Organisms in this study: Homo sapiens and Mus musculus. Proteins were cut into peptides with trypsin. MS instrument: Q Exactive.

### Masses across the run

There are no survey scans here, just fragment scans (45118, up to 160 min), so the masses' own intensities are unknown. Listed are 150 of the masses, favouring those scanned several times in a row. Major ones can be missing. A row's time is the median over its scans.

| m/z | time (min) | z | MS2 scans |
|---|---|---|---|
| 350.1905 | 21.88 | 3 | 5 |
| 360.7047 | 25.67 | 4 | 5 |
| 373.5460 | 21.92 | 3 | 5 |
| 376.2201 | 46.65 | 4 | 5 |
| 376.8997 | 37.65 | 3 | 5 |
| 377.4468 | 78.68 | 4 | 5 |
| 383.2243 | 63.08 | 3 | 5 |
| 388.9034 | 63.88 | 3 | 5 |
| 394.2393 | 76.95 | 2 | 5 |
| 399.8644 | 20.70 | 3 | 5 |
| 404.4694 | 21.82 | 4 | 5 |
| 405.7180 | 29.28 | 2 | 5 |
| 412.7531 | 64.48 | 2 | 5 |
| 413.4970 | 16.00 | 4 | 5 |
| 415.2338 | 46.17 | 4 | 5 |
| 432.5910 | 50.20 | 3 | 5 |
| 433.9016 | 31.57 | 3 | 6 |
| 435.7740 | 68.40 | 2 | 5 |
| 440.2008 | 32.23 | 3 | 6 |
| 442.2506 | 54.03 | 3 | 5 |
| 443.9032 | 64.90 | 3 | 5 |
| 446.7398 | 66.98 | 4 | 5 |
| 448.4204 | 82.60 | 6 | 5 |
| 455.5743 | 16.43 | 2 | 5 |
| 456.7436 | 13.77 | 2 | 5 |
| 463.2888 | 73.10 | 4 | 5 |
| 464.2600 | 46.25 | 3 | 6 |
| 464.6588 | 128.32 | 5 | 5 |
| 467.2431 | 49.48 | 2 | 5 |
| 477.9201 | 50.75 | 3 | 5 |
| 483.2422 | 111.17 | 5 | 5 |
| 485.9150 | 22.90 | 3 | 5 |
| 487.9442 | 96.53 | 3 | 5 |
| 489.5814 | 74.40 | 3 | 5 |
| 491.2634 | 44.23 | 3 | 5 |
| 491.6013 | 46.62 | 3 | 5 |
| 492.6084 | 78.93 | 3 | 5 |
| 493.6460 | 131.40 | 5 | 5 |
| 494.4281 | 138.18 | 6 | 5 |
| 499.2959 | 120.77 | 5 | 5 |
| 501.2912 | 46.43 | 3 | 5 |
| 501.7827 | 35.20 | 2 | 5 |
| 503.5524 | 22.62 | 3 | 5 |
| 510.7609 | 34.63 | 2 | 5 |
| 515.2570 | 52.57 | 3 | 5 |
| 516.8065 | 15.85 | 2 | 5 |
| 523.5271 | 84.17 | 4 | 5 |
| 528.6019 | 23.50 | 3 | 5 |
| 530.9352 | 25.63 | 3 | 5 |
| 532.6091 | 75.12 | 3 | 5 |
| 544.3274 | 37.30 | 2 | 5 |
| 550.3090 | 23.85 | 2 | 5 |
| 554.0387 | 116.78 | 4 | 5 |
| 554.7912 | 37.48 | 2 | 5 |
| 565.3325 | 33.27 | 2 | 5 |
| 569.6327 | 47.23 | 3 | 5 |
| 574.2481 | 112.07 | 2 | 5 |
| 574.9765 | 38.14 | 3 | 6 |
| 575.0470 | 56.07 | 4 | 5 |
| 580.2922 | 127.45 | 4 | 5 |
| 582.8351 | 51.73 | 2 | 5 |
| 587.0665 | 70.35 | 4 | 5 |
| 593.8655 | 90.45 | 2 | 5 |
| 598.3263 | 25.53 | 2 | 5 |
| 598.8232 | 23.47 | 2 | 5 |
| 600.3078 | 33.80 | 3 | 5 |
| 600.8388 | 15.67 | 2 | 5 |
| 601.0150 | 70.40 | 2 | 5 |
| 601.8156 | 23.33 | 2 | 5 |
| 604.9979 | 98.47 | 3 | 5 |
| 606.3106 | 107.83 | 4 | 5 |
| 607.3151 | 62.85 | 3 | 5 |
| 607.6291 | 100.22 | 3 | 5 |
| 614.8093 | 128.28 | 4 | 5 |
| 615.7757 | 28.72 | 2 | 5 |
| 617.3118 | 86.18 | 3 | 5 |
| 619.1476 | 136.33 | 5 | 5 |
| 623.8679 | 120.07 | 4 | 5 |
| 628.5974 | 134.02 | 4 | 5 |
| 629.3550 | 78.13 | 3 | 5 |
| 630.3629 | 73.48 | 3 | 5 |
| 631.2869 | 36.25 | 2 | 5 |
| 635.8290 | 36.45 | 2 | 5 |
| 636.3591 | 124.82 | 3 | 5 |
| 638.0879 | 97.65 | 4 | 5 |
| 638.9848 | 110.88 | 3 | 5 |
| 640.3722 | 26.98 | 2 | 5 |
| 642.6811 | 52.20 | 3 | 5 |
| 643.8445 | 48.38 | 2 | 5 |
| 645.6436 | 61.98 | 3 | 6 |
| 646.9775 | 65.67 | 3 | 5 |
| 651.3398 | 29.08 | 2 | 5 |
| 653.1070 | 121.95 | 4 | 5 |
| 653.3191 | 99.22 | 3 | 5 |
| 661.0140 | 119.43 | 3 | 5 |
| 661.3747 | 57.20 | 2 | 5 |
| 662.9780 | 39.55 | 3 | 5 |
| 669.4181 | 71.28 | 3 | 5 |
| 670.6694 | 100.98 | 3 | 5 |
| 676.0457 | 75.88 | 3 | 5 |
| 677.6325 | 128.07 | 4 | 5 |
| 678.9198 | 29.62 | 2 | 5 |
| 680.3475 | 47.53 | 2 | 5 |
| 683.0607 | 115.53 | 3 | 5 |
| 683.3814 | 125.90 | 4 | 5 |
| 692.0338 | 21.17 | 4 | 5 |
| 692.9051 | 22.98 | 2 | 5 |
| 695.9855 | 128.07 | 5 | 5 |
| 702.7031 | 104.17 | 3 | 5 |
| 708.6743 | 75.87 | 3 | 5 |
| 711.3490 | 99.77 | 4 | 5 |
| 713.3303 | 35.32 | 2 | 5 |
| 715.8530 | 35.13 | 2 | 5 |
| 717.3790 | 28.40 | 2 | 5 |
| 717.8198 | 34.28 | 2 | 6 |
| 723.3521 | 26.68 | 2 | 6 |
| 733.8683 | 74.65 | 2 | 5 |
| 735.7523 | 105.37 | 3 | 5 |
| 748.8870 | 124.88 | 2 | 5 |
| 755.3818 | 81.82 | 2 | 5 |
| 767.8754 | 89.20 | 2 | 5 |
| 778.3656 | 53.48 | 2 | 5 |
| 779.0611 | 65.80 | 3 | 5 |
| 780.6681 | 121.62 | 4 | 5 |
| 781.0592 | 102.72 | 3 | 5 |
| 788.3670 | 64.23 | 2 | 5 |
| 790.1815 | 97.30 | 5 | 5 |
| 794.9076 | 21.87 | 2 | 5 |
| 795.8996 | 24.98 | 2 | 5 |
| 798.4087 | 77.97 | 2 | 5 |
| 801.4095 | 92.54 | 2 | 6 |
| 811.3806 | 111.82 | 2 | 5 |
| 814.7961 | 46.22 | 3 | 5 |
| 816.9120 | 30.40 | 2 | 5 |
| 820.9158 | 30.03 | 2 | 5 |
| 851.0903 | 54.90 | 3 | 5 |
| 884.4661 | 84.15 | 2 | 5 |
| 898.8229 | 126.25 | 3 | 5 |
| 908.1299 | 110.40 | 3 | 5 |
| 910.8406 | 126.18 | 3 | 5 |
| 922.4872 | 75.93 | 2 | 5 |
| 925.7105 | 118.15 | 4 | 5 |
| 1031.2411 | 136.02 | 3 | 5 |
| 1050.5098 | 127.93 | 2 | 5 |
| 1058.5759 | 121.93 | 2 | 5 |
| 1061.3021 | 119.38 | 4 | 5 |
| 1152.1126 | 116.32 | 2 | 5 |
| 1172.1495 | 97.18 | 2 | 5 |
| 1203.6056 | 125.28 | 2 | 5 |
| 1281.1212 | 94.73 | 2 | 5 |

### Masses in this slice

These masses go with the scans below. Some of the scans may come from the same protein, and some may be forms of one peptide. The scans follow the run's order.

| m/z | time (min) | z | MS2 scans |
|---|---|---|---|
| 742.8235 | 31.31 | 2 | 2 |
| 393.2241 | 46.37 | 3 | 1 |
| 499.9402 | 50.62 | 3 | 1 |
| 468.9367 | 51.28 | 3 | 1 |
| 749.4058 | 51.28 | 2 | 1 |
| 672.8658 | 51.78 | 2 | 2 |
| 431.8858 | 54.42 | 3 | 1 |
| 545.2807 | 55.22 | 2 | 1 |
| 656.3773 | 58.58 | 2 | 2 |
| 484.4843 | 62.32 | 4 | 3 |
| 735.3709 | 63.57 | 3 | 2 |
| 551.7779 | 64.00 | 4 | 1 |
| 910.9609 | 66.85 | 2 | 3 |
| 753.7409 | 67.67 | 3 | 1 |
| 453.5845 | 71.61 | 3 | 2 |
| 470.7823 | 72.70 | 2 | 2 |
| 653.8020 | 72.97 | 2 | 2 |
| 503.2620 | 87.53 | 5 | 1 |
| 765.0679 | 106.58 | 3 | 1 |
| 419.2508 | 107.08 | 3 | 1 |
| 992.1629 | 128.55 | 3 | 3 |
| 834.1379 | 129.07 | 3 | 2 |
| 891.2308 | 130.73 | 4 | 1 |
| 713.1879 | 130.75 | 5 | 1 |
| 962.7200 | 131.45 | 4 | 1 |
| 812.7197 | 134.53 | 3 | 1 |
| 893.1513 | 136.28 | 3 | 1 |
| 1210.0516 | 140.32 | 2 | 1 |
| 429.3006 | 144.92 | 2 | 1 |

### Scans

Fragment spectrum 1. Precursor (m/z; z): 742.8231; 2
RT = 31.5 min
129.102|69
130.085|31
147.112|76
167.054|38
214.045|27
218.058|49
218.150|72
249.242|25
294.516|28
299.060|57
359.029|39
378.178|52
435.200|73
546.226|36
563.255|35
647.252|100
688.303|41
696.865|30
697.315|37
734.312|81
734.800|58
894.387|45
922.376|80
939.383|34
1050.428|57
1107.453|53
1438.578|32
Match: GC[Carbamidomethyl]GRTDFQQGC[Carbamidomethyl]AK, secure, 99%
From: Persulfide dioxygenase ETHE1, mitochondrial (ETHE1, O95571)
Interpreted peaks: 647.25 b6, 922.38 b8, 147.11 y1, 435.20 y4, 218.15 y2, 129.10 y1-H2O, 1050.43 b9, 1107.45 b10, 378.18 y3, 218.06 b2, 894.39 a8, 546.23 y5-NH3, 563.26 y5, 130.09 y1-NH3

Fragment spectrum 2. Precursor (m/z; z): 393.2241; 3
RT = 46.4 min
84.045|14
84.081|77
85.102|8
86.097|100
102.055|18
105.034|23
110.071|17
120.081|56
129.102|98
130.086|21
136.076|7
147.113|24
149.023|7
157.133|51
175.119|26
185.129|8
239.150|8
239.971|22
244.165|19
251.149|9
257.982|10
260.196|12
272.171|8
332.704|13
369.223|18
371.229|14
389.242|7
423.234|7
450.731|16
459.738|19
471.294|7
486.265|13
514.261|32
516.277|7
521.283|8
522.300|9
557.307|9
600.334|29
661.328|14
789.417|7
Match: VREEFKELK, secure, 99%
From: Prelamin-A/C (LMNA, P02545)
Interpreted peaks: 86.10 L/I immonium, 129.10 y1-H2O, 84.08 K-NH3 immonium, 120.08 b2-NH3++, 514.26 b4, 147.11 y1, 130.09 y1-NH3, 459.74 b7++, 102.06 E immonium, 450.73 b7-H2O++, 661.33 b5, 84.05 E-H2O immonium, 371.23 y3-H2O, 486.27 a4, 332.70 y5++, 260.20 y2, 239.15 b2-NH3, 516.28 b8++, 789.42 b6, 389.24 y3

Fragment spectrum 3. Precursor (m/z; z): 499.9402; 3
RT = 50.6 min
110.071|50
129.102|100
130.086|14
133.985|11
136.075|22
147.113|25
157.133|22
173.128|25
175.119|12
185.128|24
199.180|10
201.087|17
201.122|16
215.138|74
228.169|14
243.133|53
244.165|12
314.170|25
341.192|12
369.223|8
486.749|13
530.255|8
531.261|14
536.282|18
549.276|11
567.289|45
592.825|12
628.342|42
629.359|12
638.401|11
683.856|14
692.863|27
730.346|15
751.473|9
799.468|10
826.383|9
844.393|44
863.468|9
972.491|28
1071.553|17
Match: IEAIVKNYPEGHK, secure, 99%
From: NADH dehydrogenase [ubiquinone] flavoprotein 2, mitochondrial (NDUFV2, P19404)
Interpreted peaks: 129.10 y1-H2O, 215.14 a2, 243.13 b2, 110.07 H immonium, 567.29 y5, 844.39 y7, 628.34 y11++, 972.49 y8, 692.86 y12++, 314.17 b3, 147.11 y1, 185.13 int. AI, 157.13 int. AI-CO, 136.08 Y immonium, 536.28 y9++, 1071.55 y9, 201.09 int. EA, 730.35 y6, 130.09 y1-NH3, 683.86 y12-H2O++, 228.17 int. VK, 486.75 y8++, 341.19 y3, 592.83 y10++, 549.28 y5-H2O, 826.38 y7-H2O

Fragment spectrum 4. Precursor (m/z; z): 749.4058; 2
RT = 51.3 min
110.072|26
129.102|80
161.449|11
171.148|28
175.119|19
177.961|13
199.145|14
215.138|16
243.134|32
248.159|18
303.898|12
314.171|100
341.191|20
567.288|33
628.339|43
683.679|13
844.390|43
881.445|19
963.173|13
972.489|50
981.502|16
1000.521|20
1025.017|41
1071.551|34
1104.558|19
Same neutral mass as scan 3, in a different charge state. Recurring here: that scan's b2, b3, y3, y5, y7, y8, y9 and y11++.
Match: IEAIVKNYPEGHK, secure, 99%
From: NADH dehydrogenase [ubiquinone] flavoprotein 2, mitochondrial (NDUFV2, P19404)
Interpreted peaks: 314.17 b3, 129.10 y1-H2O, 972.49 y8, 844.39 y7, 628.34 y11++, 1071.55 y9, 567.29 y5, 243.13 b2, 110.07 H immonium, 341.19 y3, 215.14 a2

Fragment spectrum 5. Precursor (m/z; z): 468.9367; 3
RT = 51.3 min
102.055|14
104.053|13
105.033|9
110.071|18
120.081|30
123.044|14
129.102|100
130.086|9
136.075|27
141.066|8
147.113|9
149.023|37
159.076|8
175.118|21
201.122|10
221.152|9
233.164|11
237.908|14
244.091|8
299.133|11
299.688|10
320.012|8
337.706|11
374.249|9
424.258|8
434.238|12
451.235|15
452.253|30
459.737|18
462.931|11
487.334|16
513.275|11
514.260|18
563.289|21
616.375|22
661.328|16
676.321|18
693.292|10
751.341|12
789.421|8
Relative to scan 2, this peptide measures about 227.14 Da heavier. The peaks in common include that scan's b4, b5, b6 and b7++. Moved by the same mass: that scan's y1 to 374.25 (y3 here), y2 to 487.33 (y4 here), y3 to 616.38 (y5 here).
Match: VREEFKELKAR, secure, 99%
From: Prelamin-A/C (LMNA, P02545)
Interpreted peaks: 616.38 y5, 175.12 y1, 459.74 b7++, 514.26 b4, 661.33 b5, 487.33 y4, 102.06 E immonium, 462.93 precursor-H2O+++, 299.69 y5-H2O++, 374.25 y3, 789.42 b6

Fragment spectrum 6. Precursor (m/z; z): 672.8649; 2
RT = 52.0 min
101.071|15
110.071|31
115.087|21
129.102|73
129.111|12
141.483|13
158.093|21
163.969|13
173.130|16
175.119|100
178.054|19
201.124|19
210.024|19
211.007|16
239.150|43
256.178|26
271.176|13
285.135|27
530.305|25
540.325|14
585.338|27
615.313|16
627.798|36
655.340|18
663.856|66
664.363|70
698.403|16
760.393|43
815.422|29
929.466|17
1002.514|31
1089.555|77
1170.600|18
Match: VRSLETENAGLR, secure, 99%
From: Prelamin-A/C (LMNA, P02545)
Interpreted peaks: 175.12 y1, 1089.56 y10, 664.36 precursor-NH3++, 663.86 precursor-H2O++, 760.39 y7, 239.15 b2-NH3, 1002.51 y9, 815.42 b7, 585.34 b5, 256.18 b2, 530.31 y5, 158.09 y1-NH3, 201.12 int. SL, 1170.60 b11, 929.47 b8, 173.13 int. SL-CO, 271.18 y2-NH3

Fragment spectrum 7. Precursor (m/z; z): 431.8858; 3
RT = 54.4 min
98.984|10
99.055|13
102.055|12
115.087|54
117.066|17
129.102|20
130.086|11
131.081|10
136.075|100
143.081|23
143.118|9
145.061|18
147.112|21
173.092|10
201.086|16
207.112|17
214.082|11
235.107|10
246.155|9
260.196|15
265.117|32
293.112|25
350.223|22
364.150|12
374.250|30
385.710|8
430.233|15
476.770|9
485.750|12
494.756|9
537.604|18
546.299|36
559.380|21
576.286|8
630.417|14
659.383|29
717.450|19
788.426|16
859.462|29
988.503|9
Match: AAYEAELGDARK, secure, 99%
From: Prelamin-A/C (LMNA, P02545)
Interpreted peaks: 136.08 Y immonium, 115.09 a2, 546.30 y5, 265.12 int. YE-CO, 374.25 y3, 859.46 y8, 659.38 y6, 293.11 int. YE, 143.08 b2, 147.11 y1, 129.10 y1-H2O, 207.11 int. AY-CO, 788.43 y7, 201.09 int. EA, 430.23 y8++, 102.06 E immonium, 364.15 int. AYE, 485.75 y9-H2O++, 130.09 y1-NH3, 173.09 int. EA-CO, 235.11 int. AY, 988.50 y9, 494.76 y9++, 576.29 y10++, 385.71 y7-H2O++

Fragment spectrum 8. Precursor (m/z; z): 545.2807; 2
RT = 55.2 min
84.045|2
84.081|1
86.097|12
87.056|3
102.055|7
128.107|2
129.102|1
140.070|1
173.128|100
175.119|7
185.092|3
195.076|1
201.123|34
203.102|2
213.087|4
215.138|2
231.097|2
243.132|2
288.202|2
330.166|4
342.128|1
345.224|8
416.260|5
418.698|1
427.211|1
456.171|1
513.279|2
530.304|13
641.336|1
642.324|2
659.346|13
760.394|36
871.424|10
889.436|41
Compared with scan 6, this peptide measures about 255.17 Da lighter. The peaks in common include that scan's y1, y5 and y7. Moved by the same mass: that scan's b5 to 330.17 (b3 here).
Match: SLETENAGLR, secure, 99%
From: Prelamin-A/C (LMNA, P02545)
Interpreted peaks: 173.13 a2, 889.44 y8, 760.39 y7, 201.12 b2, 530.30 y5, 659.35 y6, 86.10 L/I immonium, 871.42 y8-H2O, 345.22 y3, 102.06 E immonium, 175.12 y1, 416.26 y4, 330.17 b3, 213.09 int. ET-H2O, 87.06 N immonium, 231.10 int. ET, 642.32 y6-NH3, 243.13 int. LE, 84.05 E-H2O immonium, 513.28 y5-NH3, 215.14 int. LE-CO, 203.10 int. ET-CO, 288.20 y2, 641.34 y6-H2O

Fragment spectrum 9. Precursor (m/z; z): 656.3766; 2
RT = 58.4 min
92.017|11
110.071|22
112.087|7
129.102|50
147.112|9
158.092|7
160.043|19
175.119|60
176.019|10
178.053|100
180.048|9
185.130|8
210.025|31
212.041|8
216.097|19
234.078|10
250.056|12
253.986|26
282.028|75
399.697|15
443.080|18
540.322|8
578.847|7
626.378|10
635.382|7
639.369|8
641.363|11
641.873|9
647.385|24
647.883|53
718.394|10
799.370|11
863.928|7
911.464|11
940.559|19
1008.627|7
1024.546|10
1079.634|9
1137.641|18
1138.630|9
Match: SQRGGSGAPILLR, secure, 99%
From: Persulfide dioxygenase ETHE1, mitochondrial (ETHE1, O95571)
Interpreted peaks: 175.12 y1, 647.39 precursor-H2O++, 940.56 y10, 216.10 b2, 1137.64 b12, 399.70 b9++, 911.46 b10, 1024.55 b11, 1079.63 y11-NH3, 540.32 y11-NH3++, 112.09 R-NH3 immonium, 158.09 y1-NH3

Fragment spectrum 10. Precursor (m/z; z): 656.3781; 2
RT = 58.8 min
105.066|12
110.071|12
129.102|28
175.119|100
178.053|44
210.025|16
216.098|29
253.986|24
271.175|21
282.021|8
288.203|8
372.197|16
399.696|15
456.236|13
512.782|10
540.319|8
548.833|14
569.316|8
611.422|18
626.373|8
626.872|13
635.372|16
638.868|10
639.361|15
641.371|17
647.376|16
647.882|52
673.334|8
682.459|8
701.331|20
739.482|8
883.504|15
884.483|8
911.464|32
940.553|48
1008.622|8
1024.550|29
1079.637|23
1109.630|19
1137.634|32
The same precursor as scan 9 and at about the same time. The peaks in common include that scan's b2, b9++, b10, b11, b12, y1 and y10.
Match: SQRGGSGAPILLR, secure, 99%
From: Persulfide dioxygenase ETHE1, mitochondrial (ETHE1, O95571)
Interpreted peaks: 175.12 y1, 940.55 y10, 1137.63 b12, 911.46 b10, 216.10 b2, 1024.55 b11, 1079.64 y11-NH3, 271.18 y2-NH3, 701.33 b8, 611.42 y5, 647.38 precursor-H2O++, 372.20 b3, 399.70 b9++, 548.83 y11++, 456.24 b10++, 512.78 b11++, 739.48 y7, 569.32 b12++, 682.46 y6, 288.20 y2, 673.33 a8, 540.32 y11-NH3++

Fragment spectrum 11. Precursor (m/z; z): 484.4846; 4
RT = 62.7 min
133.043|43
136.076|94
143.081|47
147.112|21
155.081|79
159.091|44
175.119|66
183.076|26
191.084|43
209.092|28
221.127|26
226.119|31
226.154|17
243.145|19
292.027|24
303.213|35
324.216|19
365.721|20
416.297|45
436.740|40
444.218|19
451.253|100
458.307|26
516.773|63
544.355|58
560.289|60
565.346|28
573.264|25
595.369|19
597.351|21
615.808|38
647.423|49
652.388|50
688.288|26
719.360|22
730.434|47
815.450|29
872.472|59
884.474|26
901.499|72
Match: NKSNEDQSMGNWQIKR, secure, 99%
From: Prelamin-A/C (LMNA, P02545)
Interpreted peaks: 451.25 y7++, 901.50 y7, 175.12 y1, 516.77 y8++, 560.29 y9++, 544.36 y4, 730.43 y5, 416.30 y3, 159.09 W immonium, 615.81 y10-NH3++, 303.21 y2, 226.12 b2-NH3, 884.47 y7-NH3, 688.29 b6, 573.26 b5, 365.72 y5++, 243.15 b2, 444.22 b4

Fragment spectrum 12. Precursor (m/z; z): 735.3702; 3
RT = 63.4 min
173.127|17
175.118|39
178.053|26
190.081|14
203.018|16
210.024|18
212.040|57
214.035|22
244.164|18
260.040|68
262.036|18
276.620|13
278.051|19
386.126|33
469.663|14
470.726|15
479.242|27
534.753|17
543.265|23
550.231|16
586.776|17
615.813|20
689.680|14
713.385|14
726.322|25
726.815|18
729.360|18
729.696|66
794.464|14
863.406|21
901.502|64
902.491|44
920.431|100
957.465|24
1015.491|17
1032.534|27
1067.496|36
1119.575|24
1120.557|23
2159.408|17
Against scan 11, the neutral mass is about 269.18 Da heavier. Recurring here: that scan's y1 and y7. Moved by the same mass: that scan's b6 to 957.47 (b8 here).
Match: LRNKSNEDQSMGNWQIKR, probable, 90%
From: Prelamin-A/C (LMNA, P02545)
Interpreted peaks: 729.70 precursor-NH3+++, 901.50 y7, 175.12 y1, 1067.50 b9-H2O, 1032.53 y8, 479.24 b8++, 1119.58 y9, 957.47 b8, 543.27 b9++, 615.81 y10-NH3++, 729.36 precursor-H2O+++, 586.78 b10++, 1015.49 b17++, 534.75 b9-NH3++, 470.73 b8-NH3++

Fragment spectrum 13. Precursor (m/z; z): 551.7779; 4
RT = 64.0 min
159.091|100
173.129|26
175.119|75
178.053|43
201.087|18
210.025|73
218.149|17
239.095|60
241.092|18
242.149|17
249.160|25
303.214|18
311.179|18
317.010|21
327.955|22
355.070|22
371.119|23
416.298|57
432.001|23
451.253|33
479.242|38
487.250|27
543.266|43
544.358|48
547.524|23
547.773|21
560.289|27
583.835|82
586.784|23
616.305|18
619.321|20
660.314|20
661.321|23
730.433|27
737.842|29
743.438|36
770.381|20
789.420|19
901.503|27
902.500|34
The same neutral mass as scan 12, in a different charge state. Shared peaks include that scan's b8++, b9++, b10++, y1 and y7.
Match: LRNKSNEDQSMGNWQIKR, secure, 99%
From: Prelamin-A/C (LMNA, P02545)
Interpreted peaks: 159.09 W immonium, 175.12 y1, 416.30 y3, 544.36 y4, 543.27 b9++, 479.24 b8++, 451.25 y7++, 737.84 b13++, 730.43 y5, 560.29 y9++, 901.50 y7, 547.52 precursor-NH3++++, 586.78 b10++, 547.77 precursor-NH3++++ iso1, 303.21 y2, 242.15 int. QI

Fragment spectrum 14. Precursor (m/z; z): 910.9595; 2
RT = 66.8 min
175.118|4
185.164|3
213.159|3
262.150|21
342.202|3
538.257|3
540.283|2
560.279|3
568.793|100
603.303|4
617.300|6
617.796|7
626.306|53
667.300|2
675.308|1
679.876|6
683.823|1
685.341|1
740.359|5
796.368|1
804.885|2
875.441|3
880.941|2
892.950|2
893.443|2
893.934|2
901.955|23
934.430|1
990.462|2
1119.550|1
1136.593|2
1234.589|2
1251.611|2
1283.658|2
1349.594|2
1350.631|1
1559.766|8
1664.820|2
Match: LVEIDN[Deamidated]GKQREFESR, secure, 99%
From: Prelamin-A/C (LMNA, P02545)
Interpreted peaks: 568.79 y9++, 626.31 y10++, 901.96 precursor-H2O++, 262.15 y2, 1559.77 b13, 617.80 y10-NH3++, 617.30 y10-H2O++, 740.36 y12++, 175.12 y1, 342.20 b3, 213.16 b2, 560.28 y9-NH3++, 538.26 y4, 185.16 a2, 1136.59 y9, 804.89 y13++, 667.30 y5, 1283.66 b11, 1234.59 y10-NH3, 1349.59 y11-NH3, 540.28 y8++, 1251.61 y10, 685.34 b6, 796.37 y13-NH3++, 683.82 y11++, 934.43 y7-NH3, 1119.55 y9-NH3, 675.31 y11-NH3++

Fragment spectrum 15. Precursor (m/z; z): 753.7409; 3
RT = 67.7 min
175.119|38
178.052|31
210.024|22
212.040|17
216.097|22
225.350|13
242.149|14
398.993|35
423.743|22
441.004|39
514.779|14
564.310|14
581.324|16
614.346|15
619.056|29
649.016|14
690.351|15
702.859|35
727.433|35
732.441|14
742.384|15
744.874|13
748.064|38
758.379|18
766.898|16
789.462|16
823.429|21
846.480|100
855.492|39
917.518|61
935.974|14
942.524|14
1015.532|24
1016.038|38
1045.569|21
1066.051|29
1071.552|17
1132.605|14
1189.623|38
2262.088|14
Match: KTAAELLQSQGSQAGGSQTLKR, secure, 99%
From: Septin-6 (SEPTIN6, Q14141)
Interpreted peaks: 846.48 y8, 917.52 y9, 855.49 b8, 1189.62 y12, 1016.04 y20++ iso1, 748.06 precursor-NH3+++, 175.12 y1, 727.43 b7, 702.86 y14++, 1066.05 y21++, 1015.53 y20++, 216.10 int. QS, 423.74 y8++, 1045.57 y10, 823.43 y16++, 758.38 y15-NH3++, 766.90 y15++, 789.46 y7, 614.35 b6, 732.44 y6, 242.15 int. LQ, 514.78 y10-NH3++, 942.52 b9, 564.31 b11++, 1132.61 y11, 935.97 y18-NH3++

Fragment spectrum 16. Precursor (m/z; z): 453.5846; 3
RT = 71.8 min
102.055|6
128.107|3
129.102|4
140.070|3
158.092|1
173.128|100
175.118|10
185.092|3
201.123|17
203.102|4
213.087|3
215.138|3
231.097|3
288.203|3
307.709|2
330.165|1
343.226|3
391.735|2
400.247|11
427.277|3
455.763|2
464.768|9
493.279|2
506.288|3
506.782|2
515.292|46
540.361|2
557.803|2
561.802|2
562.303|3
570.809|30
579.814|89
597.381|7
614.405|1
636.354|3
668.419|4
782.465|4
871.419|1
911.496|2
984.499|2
Compared with scan 8, this peptide measures about 269.19 Da heavier. Shared peaks include scan 8's b2, b3, y1 and y2. Moved by the same mass: scan 8's y3 to 614.41 (y5 here).
Match: SLETENAGLRLR, secure, 99%
From: Prelamin-A/C (LMNA, P02545)
Interpreted peaks: 173.13 a2, 579.81 y10++, 515.29 y9++, 570.81 y10-H2O++, 201.12 b2, 400.25 y7++, 175.12 y1, 464.77 y8++, 597.38 y5-NH3, 102.06 E immonium, 782.47 y7-NH3, 203.10 int. ET-CO, 668.42 y6-NH3, 213.09 int. ET-H2O, 231.10 int. ET, 636.35 y11++, 288.20 y2, 506.29 y9-H2O++, 343.23 y6++, 427.28 y3-NH3, 911.50 y8-NH3, 455.76 y8-H2O++, 506.78 y9-NH3++, 307.71 y5++, 391.74 y7-NH3++, 540.36 y4-NH3, 158.09 y1-NH3, 330.17 b3, 614.41 y5

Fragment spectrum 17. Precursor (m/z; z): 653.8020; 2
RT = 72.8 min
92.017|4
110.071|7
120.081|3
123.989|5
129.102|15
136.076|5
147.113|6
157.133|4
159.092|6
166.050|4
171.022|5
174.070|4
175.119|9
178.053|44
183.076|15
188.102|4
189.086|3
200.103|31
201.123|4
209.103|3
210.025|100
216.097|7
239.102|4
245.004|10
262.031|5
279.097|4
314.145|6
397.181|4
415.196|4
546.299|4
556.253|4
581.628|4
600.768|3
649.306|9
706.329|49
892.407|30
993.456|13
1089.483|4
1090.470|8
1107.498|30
Match: AQNTWGCGNSLR, secure, 99%
From: Prelamin-A/C (LMNA, P02545)
Interpreted peaks: 706.33 y7, 200.10 b2, 892.41 y8, 1107.50 y10, 183.08 b2-NH3, 993.46 y9, 649.31 y6, 175.12 y1, 1090.47 y10-NH3, 216.10 int. NT, 314.15 b3, 159.09 W immonium, 201.12 int. SL, 397.18 b4-H2O, 188.10 int. NT-CO, 546.30 y5, 1089.48 y10-H2O, 415.20 b4

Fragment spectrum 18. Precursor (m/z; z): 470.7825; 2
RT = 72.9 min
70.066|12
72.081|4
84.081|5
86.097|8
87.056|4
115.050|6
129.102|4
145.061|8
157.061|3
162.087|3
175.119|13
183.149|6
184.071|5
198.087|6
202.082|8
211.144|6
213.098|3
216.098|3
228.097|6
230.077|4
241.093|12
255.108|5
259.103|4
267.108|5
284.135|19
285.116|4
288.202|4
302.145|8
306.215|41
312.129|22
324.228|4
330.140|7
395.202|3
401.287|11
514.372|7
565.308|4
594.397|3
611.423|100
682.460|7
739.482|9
Compared with scan 10, the neutral mass is about 371.19 Da lighter. The peaks in common include scan 10's y1, y2, y5, y6 and y7. Shifted by that mass: scan 10's b8 to 330.14 (b5 here).
Match: GGSGAPILLR, secure, 99%
From: Persulfide dioxygenase ETHE1, mitochondrial (ETHE1, O95571)
Interpreted peaks: 611.42 y5, 306.22 y5++, 312.13 b5-H2O, 175.12 y1, 70.07 P immonium, 241.09 b4-H2O, 401.29 y3, 739.48 y7, 302.15 a5, 86.10 L/I immonium, 145.06 int. GS, 202.08 b3, 330.14 b5, 514.37 y4, 682.46 y6, 183.15 int. PI-CO, 115.05 b2, 211.14 int. PI, 198.09 int. SGA-H2O, 184.07 b3-H2O, 259.10 b4, 87.06 a2, 288.20 y2, 324.23 int. PIL, 216.10 int. SGA, 594.40 y5-NH3

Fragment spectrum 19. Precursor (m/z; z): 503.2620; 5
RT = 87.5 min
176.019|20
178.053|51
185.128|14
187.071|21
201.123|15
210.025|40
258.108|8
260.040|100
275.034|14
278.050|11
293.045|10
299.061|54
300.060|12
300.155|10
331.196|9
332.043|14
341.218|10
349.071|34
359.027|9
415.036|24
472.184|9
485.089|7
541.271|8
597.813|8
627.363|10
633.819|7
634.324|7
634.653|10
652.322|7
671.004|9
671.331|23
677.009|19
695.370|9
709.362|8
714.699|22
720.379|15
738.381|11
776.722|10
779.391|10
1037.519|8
Match: LADALQELRAQHEDQVEQYKK, probable, 90%
From: Prelamin-A/C (LMNA, P02545)
Interpreted peaks: 714.70 y17+++, 677.01 y16+++, 185.13 b2, 738.38 b13++, 634.65 y15+++ iso1, 776.72 y19+++, 300.16 b3, 695.37 y5, 1037.52 y8, 634.32 y15+++, 652.32 y10++

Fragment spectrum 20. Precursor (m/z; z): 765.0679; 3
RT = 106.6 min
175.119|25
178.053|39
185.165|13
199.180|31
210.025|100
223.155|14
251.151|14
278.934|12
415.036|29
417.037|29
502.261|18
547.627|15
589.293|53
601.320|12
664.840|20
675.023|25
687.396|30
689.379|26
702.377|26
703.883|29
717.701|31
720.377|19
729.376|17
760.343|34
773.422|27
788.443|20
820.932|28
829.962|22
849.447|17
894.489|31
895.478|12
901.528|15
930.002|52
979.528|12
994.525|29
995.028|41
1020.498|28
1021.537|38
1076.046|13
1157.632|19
Compared with scan 7, this peptide measures about 999.55 Da heavier. Moved by the same mass, divided by the ion's charge: that scan's y8++ to 930.00 (y17++ here), y9++ to 994.53 (y18++ here), y10++ to 1076.05 (y19++ here).
Match: AAYEAELGDARKTLDSVAKER, probable, 90%
From: Prelamin-A/C (LMNA, P02545)
Interpreted peaks: 930.00 y17++, 995.03 y18++ iso1, 894.49 y16++, 717.70 y19+++, 687.40 y12++, 994.53 y18++, 773.42 y14++, 175.12 y1, 829.96 y15++, 1076.05 y19++

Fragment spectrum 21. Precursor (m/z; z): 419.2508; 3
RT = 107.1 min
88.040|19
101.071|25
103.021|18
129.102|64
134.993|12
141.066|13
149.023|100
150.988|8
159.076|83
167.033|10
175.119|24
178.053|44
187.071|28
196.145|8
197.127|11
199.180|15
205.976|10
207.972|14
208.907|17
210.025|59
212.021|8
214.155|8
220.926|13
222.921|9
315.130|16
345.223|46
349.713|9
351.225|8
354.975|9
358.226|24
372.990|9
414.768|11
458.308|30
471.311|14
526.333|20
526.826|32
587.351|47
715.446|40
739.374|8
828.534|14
Match: DAQLIKELGLR, secure, 99%
From: Persulfide dioxygenase ETHE1, mitochondrial (ETHE1, O95571)
Interpreted peaks: 159.08 a2, 587.35 y5, 345.22 y3, 715.45 y6, 526.83 y9-NH3++, 458.31 y4, 187.07 b2, 101.07 Q immonium, 358.23 y6++, 175.12 y1, 526.33 y9-H2O++, 88.04 a1, 315.13 b3, 828.53 y7, 471.31 y8++, 414.77 y7++, 349.71 y6-NH3++

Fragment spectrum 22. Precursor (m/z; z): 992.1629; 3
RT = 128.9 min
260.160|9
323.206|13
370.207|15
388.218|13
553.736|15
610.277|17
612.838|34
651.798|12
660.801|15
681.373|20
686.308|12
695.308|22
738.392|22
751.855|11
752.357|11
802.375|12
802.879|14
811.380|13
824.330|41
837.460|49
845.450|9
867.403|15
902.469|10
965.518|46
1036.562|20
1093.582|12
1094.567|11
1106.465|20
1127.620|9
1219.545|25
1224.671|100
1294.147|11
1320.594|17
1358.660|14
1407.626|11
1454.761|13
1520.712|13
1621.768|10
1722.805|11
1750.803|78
Match: SGRFSC[Carbamidomethyl]EPAGGLTSLTEPPKGPGFGVQAGL, probable, 90%
From: NADH dehydrogenase [ubiquinone] flavoprotein 2, mitochondrial (NDUFV2, P19404)
Interpreted peaks: 1224.67 y13, 1750.80 b17, 824.33 b7, 612.84 y13++, 1219.55 b12, 695.31 b14-H2O++, 1106.47 b11, 1320.59 b13, 610.28 b12++, 370.21 y4-H2O, 553.74 b11++, 660.80 b13++, 802.88 b16-H2O++ iso1, 1454.76 y15, 323.21 int. PPK, 811.38 b16++, 388.22 y4, 1520.71 b15, 802.38 b16-H2O++, 651.80 b13-H2O++, 1407.63 b14, 752.36 b15-H2O++ iso1, 1722.81 a17, 751.86 b15-H2O++, 1621.77 b16, 902.47 y10, 1127.62 y12, 260.16 y3, 845.45 y9

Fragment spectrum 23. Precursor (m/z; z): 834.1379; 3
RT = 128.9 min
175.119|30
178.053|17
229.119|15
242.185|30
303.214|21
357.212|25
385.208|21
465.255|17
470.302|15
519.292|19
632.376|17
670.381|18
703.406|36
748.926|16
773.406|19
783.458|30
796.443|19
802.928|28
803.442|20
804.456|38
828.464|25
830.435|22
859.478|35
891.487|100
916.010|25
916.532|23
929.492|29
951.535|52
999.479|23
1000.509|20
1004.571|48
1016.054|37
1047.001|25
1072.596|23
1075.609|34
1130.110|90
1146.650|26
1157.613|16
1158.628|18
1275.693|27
Match: LKDLEALLNSKEAALSTALSEKR, secure, 99%
From: Prelamin-A/C (LMNA, P02545)
Interpreted peaks: 891.49 y8, 1130.11 y21++, 951.54 y18++, 1004.57 y9, 804.46 y7, 1016.05 y19++, 703.41 y6, 859.48 y16++, 1075.61 y10, 783.46 b7, 175.12 y1, 242.19 b2, 802.93 y15++, 1275.69 y12, 1146.65 y11, 916.01 y17++, 828.46 precursor-NH3+++, 357.21 b3, 1072.60 y20++, 385.21 int. EAAL, 303.21 y2, 519.29 y4, 796.44 b15-H2O++, 670.38 b6, 632.38 y5, 748.93 b14++, 229.12 int. DL, 470.30 b4

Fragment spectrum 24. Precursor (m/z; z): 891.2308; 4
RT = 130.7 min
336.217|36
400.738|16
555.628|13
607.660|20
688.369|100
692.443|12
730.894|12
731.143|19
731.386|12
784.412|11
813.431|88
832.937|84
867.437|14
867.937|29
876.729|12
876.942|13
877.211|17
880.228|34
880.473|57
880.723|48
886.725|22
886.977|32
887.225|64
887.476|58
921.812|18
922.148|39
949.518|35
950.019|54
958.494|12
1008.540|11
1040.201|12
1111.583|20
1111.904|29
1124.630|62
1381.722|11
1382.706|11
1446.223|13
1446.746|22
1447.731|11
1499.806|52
Match: VLTLSERPLDFLDLERPPTTPQNEEIRAVGR, probable, 90%
From: Mitochondrial fission factor (MFF, Q9GZY8)
Interpreted peaks: 688.37 y18+++, 813.43 y21+++, 832.94 y15++, 887.23 precursor-NH3++++ iso1, 1124.63 b10, 887.48 precursor-NH3++++ iso2, 950.02 b16++ iso1, 1499.81 b13, 922.15 y24+++ iso1, 336.22 y6++, 949.52 b16++, 886.98 precursor-NH3++++, 886.73 precursor-H2O++++, 607.66 y16+++, 921.81 y24+++, 400.74 y7++, 1446.22 b25++, 555.63 y15+++, 784.41 y14++, 1381.72 b24++

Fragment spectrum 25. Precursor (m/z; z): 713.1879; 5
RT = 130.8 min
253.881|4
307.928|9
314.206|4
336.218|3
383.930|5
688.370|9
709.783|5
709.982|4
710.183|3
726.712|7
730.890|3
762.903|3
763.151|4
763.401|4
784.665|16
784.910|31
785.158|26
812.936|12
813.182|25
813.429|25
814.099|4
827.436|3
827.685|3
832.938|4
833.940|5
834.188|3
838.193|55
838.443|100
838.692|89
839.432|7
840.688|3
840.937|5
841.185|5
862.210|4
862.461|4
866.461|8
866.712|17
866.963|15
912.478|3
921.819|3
The same neutral mass as scan 24, at another charge and at about the same time. Shared peaks include that scan's y6++, y15++, y18+++, y21+++ and y24+++.
Match: VLTLSERPLDFLDLERPPTTPQNEEIRAVGR, uncertain, 60%
From: Mitochondrial fission factor (MFF, Q9GZY8), if the peptide is right
Interpreted peaks: 813.43 y21+++, 688.37 y18+++, 726.71 y19+++, 709.78 precursor-NH3^5, 832.94 y15++, 709.98 precursor-NH3^5 iso1, 314.21 b3, 862.46 b15-H2O++, 710.18 precursor-NH3^5 iso2, 336.22 y6++, 921.82 y24+++

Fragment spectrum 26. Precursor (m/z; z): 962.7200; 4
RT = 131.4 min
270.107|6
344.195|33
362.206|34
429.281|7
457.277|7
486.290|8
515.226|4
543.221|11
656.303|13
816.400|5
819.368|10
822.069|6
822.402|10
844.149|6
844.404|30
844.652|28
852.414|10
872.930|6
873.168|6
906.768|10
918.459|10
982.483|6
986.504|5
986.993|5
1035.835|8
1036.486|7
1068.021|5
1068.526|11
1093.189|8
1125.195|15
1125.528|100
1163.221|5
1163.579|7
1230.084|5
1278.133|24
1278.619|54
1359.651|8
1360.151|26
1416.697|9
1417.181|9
Match: IFTLPGDC[Carbamidomethyl]LIYPAHDYHGFTVSTVEEERTLNPR, uncertain, 60%
From: Persulfide dioxygenase ETHE1, mitochondrial (ETHE1, O95571), if the peptide is right
Interpreted peaks: 1125.53 y19++, 362.21 b3, 344.20 b3-H2O, 1278.13 y22++, 1125.20 y29+++, 656.30 int. PGDC[Carbamidomethyl]LI, 543.22 int. PGDC[Carbamidomethyl]L, 1068.53 y18++ iso1, 906.77 y23+++, 852.41 y22+++, 1359.65 y23++, 457.28 b4-H2O, 270.11 int. PGD, 986.50 y17++, 1068.02 y18++

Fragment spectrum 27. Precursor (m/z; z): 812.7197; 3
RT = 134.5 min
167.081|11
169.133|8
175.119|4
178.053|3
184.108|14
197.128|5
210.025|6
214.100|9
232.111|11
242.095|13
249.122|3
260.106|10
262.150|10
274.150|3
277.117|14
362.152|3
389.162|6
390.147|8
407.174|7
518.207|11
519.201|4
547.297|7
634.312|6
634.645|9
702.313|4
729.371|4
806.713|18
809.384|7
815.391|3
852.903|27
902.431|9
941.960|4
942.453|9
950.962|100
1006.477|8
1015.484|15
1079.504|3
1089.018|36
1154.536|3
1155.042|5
Match: QMFEPVSC[Carbamidomethyl]TFTYLLGDRESR, secure, 99%
From: Persulfide dioxygenase ETHE1, mitochondrial (ETHE1, O95571)
Interpreted peaks: 950.96 y16++, 1089.02 y18++, 852.90 y14++, 806.71 precursor-H2O+++, 1015.48 y17++, 277.12 int. FE, 242.10 b2-H2O, 232.11 a2, 518.21 b4-H2O, 262.15 y2, 260.11 b2, 942.45 y16-NH3++, 902.43 y15++, 169.13 int. PV-CO, 390.15 b3-NH3, 1006.48 y17-H2O++, 407.17 b3, 547.30 y4, 809.38 y13++, 389.16 b3-H2O, 1155.04 y19++ iso1, 197.13 int. PV, 729.37 y12++, 175.12 y1, 941.96 y16-H2O++, 702.31 y6-NH3, 274.15 y4++, 1154.54 y19++, 249.12 int. TF

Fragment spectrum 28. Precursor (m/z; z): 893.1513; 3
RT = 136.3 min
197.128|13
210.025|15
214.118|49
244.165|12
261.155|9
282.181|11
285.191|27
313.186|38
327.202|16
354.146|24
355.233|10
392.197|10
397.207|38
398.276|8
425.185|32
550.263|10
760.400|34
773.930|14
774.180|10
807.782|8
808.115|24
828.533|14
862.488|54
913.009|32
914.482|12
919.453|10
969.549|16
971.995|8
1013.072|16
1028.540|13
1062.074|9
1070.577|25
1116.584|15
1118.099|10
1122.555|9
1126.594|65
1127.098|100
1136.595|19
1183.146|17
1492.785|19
Match: AAAVLPVLDLAQRQN[Deamidated]GWLPISAMNK, favoured, 80%
From: NADH dehydrogenase [ubiquinone] flavoprotein 2, mitochondrial (NDUFV2, P19404), if the peptide is right
Interpreted peaks: 1127.10 y20++ iso1, 1126.59 y20++, 214.12 b3, 313.19 b4, 760.40 y7, 285.19 a4, 1183.15 y21++, 1116.58 y10, 1028.54 y18++, 914.48 y16++, 550.26 y5, 392.20 y3, 355.23 int. AAVL, 261.16 y2, 972.00 y17++

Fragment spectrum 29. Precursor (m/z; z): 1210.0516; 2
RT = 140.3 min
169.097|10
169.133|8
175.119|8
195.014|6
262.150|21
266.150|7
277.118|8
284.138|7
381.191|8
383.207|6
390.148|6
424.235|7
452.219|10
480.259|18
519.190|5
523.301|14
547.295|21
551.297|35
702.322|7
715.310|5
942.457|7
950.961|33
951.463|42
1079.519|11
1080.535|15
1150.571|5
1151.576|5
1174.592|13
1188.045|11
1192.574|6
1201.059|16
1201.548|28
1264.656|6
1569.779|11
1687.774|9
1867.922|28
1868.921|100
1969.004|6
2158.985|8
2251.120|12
Compared with scan 27, this peptide measures about 17.05 Da lighter. The peaks in common include that scan's y1, y2, y4 and y16++.
Match: [Gln->pyro-Glu]-QMFEPVSC[Carbamidomethyl]TFTYLLGDRESR, probable, 90%
From: Persulfide dioxygenase ETHE1, mitochondrial (ETHE1, O95571)
Interpreted peaks: 951.46 y16++ iso1, 950.96 y16++, 1201.55 precursor-NH3++, 262.15 y2, 547.30 y4, 1201.06 precursor-H2O++, 1687.77 y14-NH3, 175.12 y1, 942.46 y16-NH3++, 390.15 b3, 715.31 b6, 519.19 b4
Further peaks fit a co-eluting peptide: APPWVPAMGFTLAPSLGC[Carbamidomethyl]FVGSR/2 at m/z 1209.61, with 169.10 b2, 266.15 b3, 551.30 b5, 1150.57 y11, 1867.92 y18

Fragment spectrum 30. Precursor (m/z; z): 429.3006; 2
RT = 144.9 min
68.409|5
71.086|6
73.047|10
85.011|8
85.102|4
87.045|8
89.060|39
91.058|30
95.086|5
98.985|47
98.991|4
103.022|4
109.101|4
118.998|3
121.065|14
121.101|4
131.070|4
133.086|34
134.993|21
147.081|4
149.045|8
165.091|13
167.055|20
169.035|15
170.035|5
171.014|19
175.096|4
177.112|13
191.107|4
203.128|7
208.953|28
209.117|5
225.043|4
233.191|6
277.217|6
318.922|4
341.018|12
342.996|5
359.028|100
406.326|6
Match: GKGKLKVK, uncertain, 60%
From: Partitioning defective 3 homolog B (Pard3b, Q9CSB4, Mus musculus), if the peptide is right
Interpreted peaks: no ion series assigned

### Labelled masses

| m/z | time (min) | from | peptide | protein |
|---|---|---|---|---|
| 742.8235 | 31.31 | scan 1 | GC[Carbamidomethyl]GRTDFQQGC[Carbamidomethyl]AK | ETHE1 |
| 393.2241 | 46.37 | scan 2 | VREEFKELK | LMNA |
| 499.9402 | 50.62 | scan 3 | IEAIVKNYPEGHK | NDUFV2 |
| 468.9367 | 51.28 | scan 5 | VREEFKELKAR | LMNA |
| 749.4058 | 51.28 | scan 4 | IEAIVKNYPEGHK | NDUFV2 |
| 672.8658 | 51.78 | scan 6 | VRSLETENAGLR | LMNA |
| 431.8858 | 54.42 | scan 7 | AAYEAELGDARK | LMNA |
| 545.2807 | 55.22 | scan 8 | SLETENAGLR | LMNA |
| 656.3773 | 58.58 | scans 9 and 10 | SQRGGSGAPILLR | ETHE1 |
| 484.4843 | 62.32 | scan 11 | NKSNEDQSMGNWQIKR | LMNA |
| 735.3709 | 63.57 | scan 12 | LRNKSNEDQSMGNWQIKR | LMNA |
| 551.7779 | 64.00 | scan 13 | LRNKSNEDQSMGNWQIKR | LMNA |
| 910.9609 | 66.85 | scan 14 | LVEIDN[Deamidated]GKQREFESR | LMNA |
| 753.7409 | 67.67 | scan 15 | KTAAELLQSQGSQAGGSQTLKR | SEPTIN6 |
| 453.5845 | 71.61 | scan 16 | SLETENAGLRLR | LMNA |
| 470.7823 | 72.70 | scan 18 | GGSGAPILLR | ETHE1 |
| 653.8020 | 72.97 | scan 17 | AQNTWGCGNSLR | LMNA |
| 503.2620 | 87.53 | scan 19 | LADALQELRAQHEDQVEQYKK | LMNA |
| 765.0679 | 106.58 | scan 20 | AAYEAELGDARKTLDSVAKER | LMNA |
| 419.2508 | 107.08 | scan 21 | DAQLIKELGLR | ETHE1 |
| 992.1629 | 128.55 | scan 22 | SGRFSC[Carbamidomethyl]EPAGGLTSLTEPPKGPGFGVQAGL | NDUFV2 |
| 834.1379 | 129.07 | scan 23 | LKDLEALLNSKEAALSTALSEKR | LMNA |
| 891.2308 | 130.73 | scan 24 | VLTLSERPLDFLDLERPPTTPQNEEIRAVGR | MFF |
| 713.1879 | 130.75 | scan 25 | VLTLSERPLDFLDLERPPTTPQNEEIRAVGR (uncertain) | MFF, if the peptide is right |
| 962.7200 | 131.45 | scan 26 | IFTLPGDC[Carbamidomethyl]LIYPAHDYHGFTVSTVEEERTLNPR (uncertain) | ETHE1, if the peptide is right |
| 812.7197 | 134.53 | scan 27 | QMFEPVSC[Carbamidomethyl]TFTYLLGDRESR | ETHE1 |
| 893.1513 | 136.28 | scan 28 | AAAVLPVLDLAQRQN[Deamidated]GWLPISAMNK (uncertain) | NDUFV2, if the peptide is right |
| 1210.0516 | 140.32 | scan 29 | [Gln->pyro-Glu]-QMFEPVSC[Carbamidomethyl]TFTYLLGDRESR | ETHE1 |
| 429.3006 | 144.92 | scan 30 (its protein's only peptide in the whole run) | GKGKLKVK (uncertain) | Pard3b, if the peptide is right (rests on one peptide) |

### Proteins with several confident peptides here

- Scans 1, 9, 10, 18, 21, 27 and 29: 5 peptides of Persulfide dioxygenase ETHE1, mitochondrial (ETHE1, O95571). These scans cover residues 14-46, 61-71 and 160-172 of its 254 residues. Scan 26 may belong here too.
- Scans 2, 5, 6, 7, 8, 11, 12, 13, 14, 16, 17, 19, 20 and 23: 13 peptides of Prelamin-A/C (LMNA, P02545). These scans cover residues 49-62, 79-99, 109-119, 134-156, 226-261, 454-471 and 516-527 of its 664 residues.
- Scans 3, 4 and 22: 2 peptides of NADH dehydrogenase [ubiquinone] flavoprotein 2, mitochondrial (NDUFV2, P19404). These scans cover residues 63-75 and 220-249 of its 249 residues. Scan 28 may belong here too.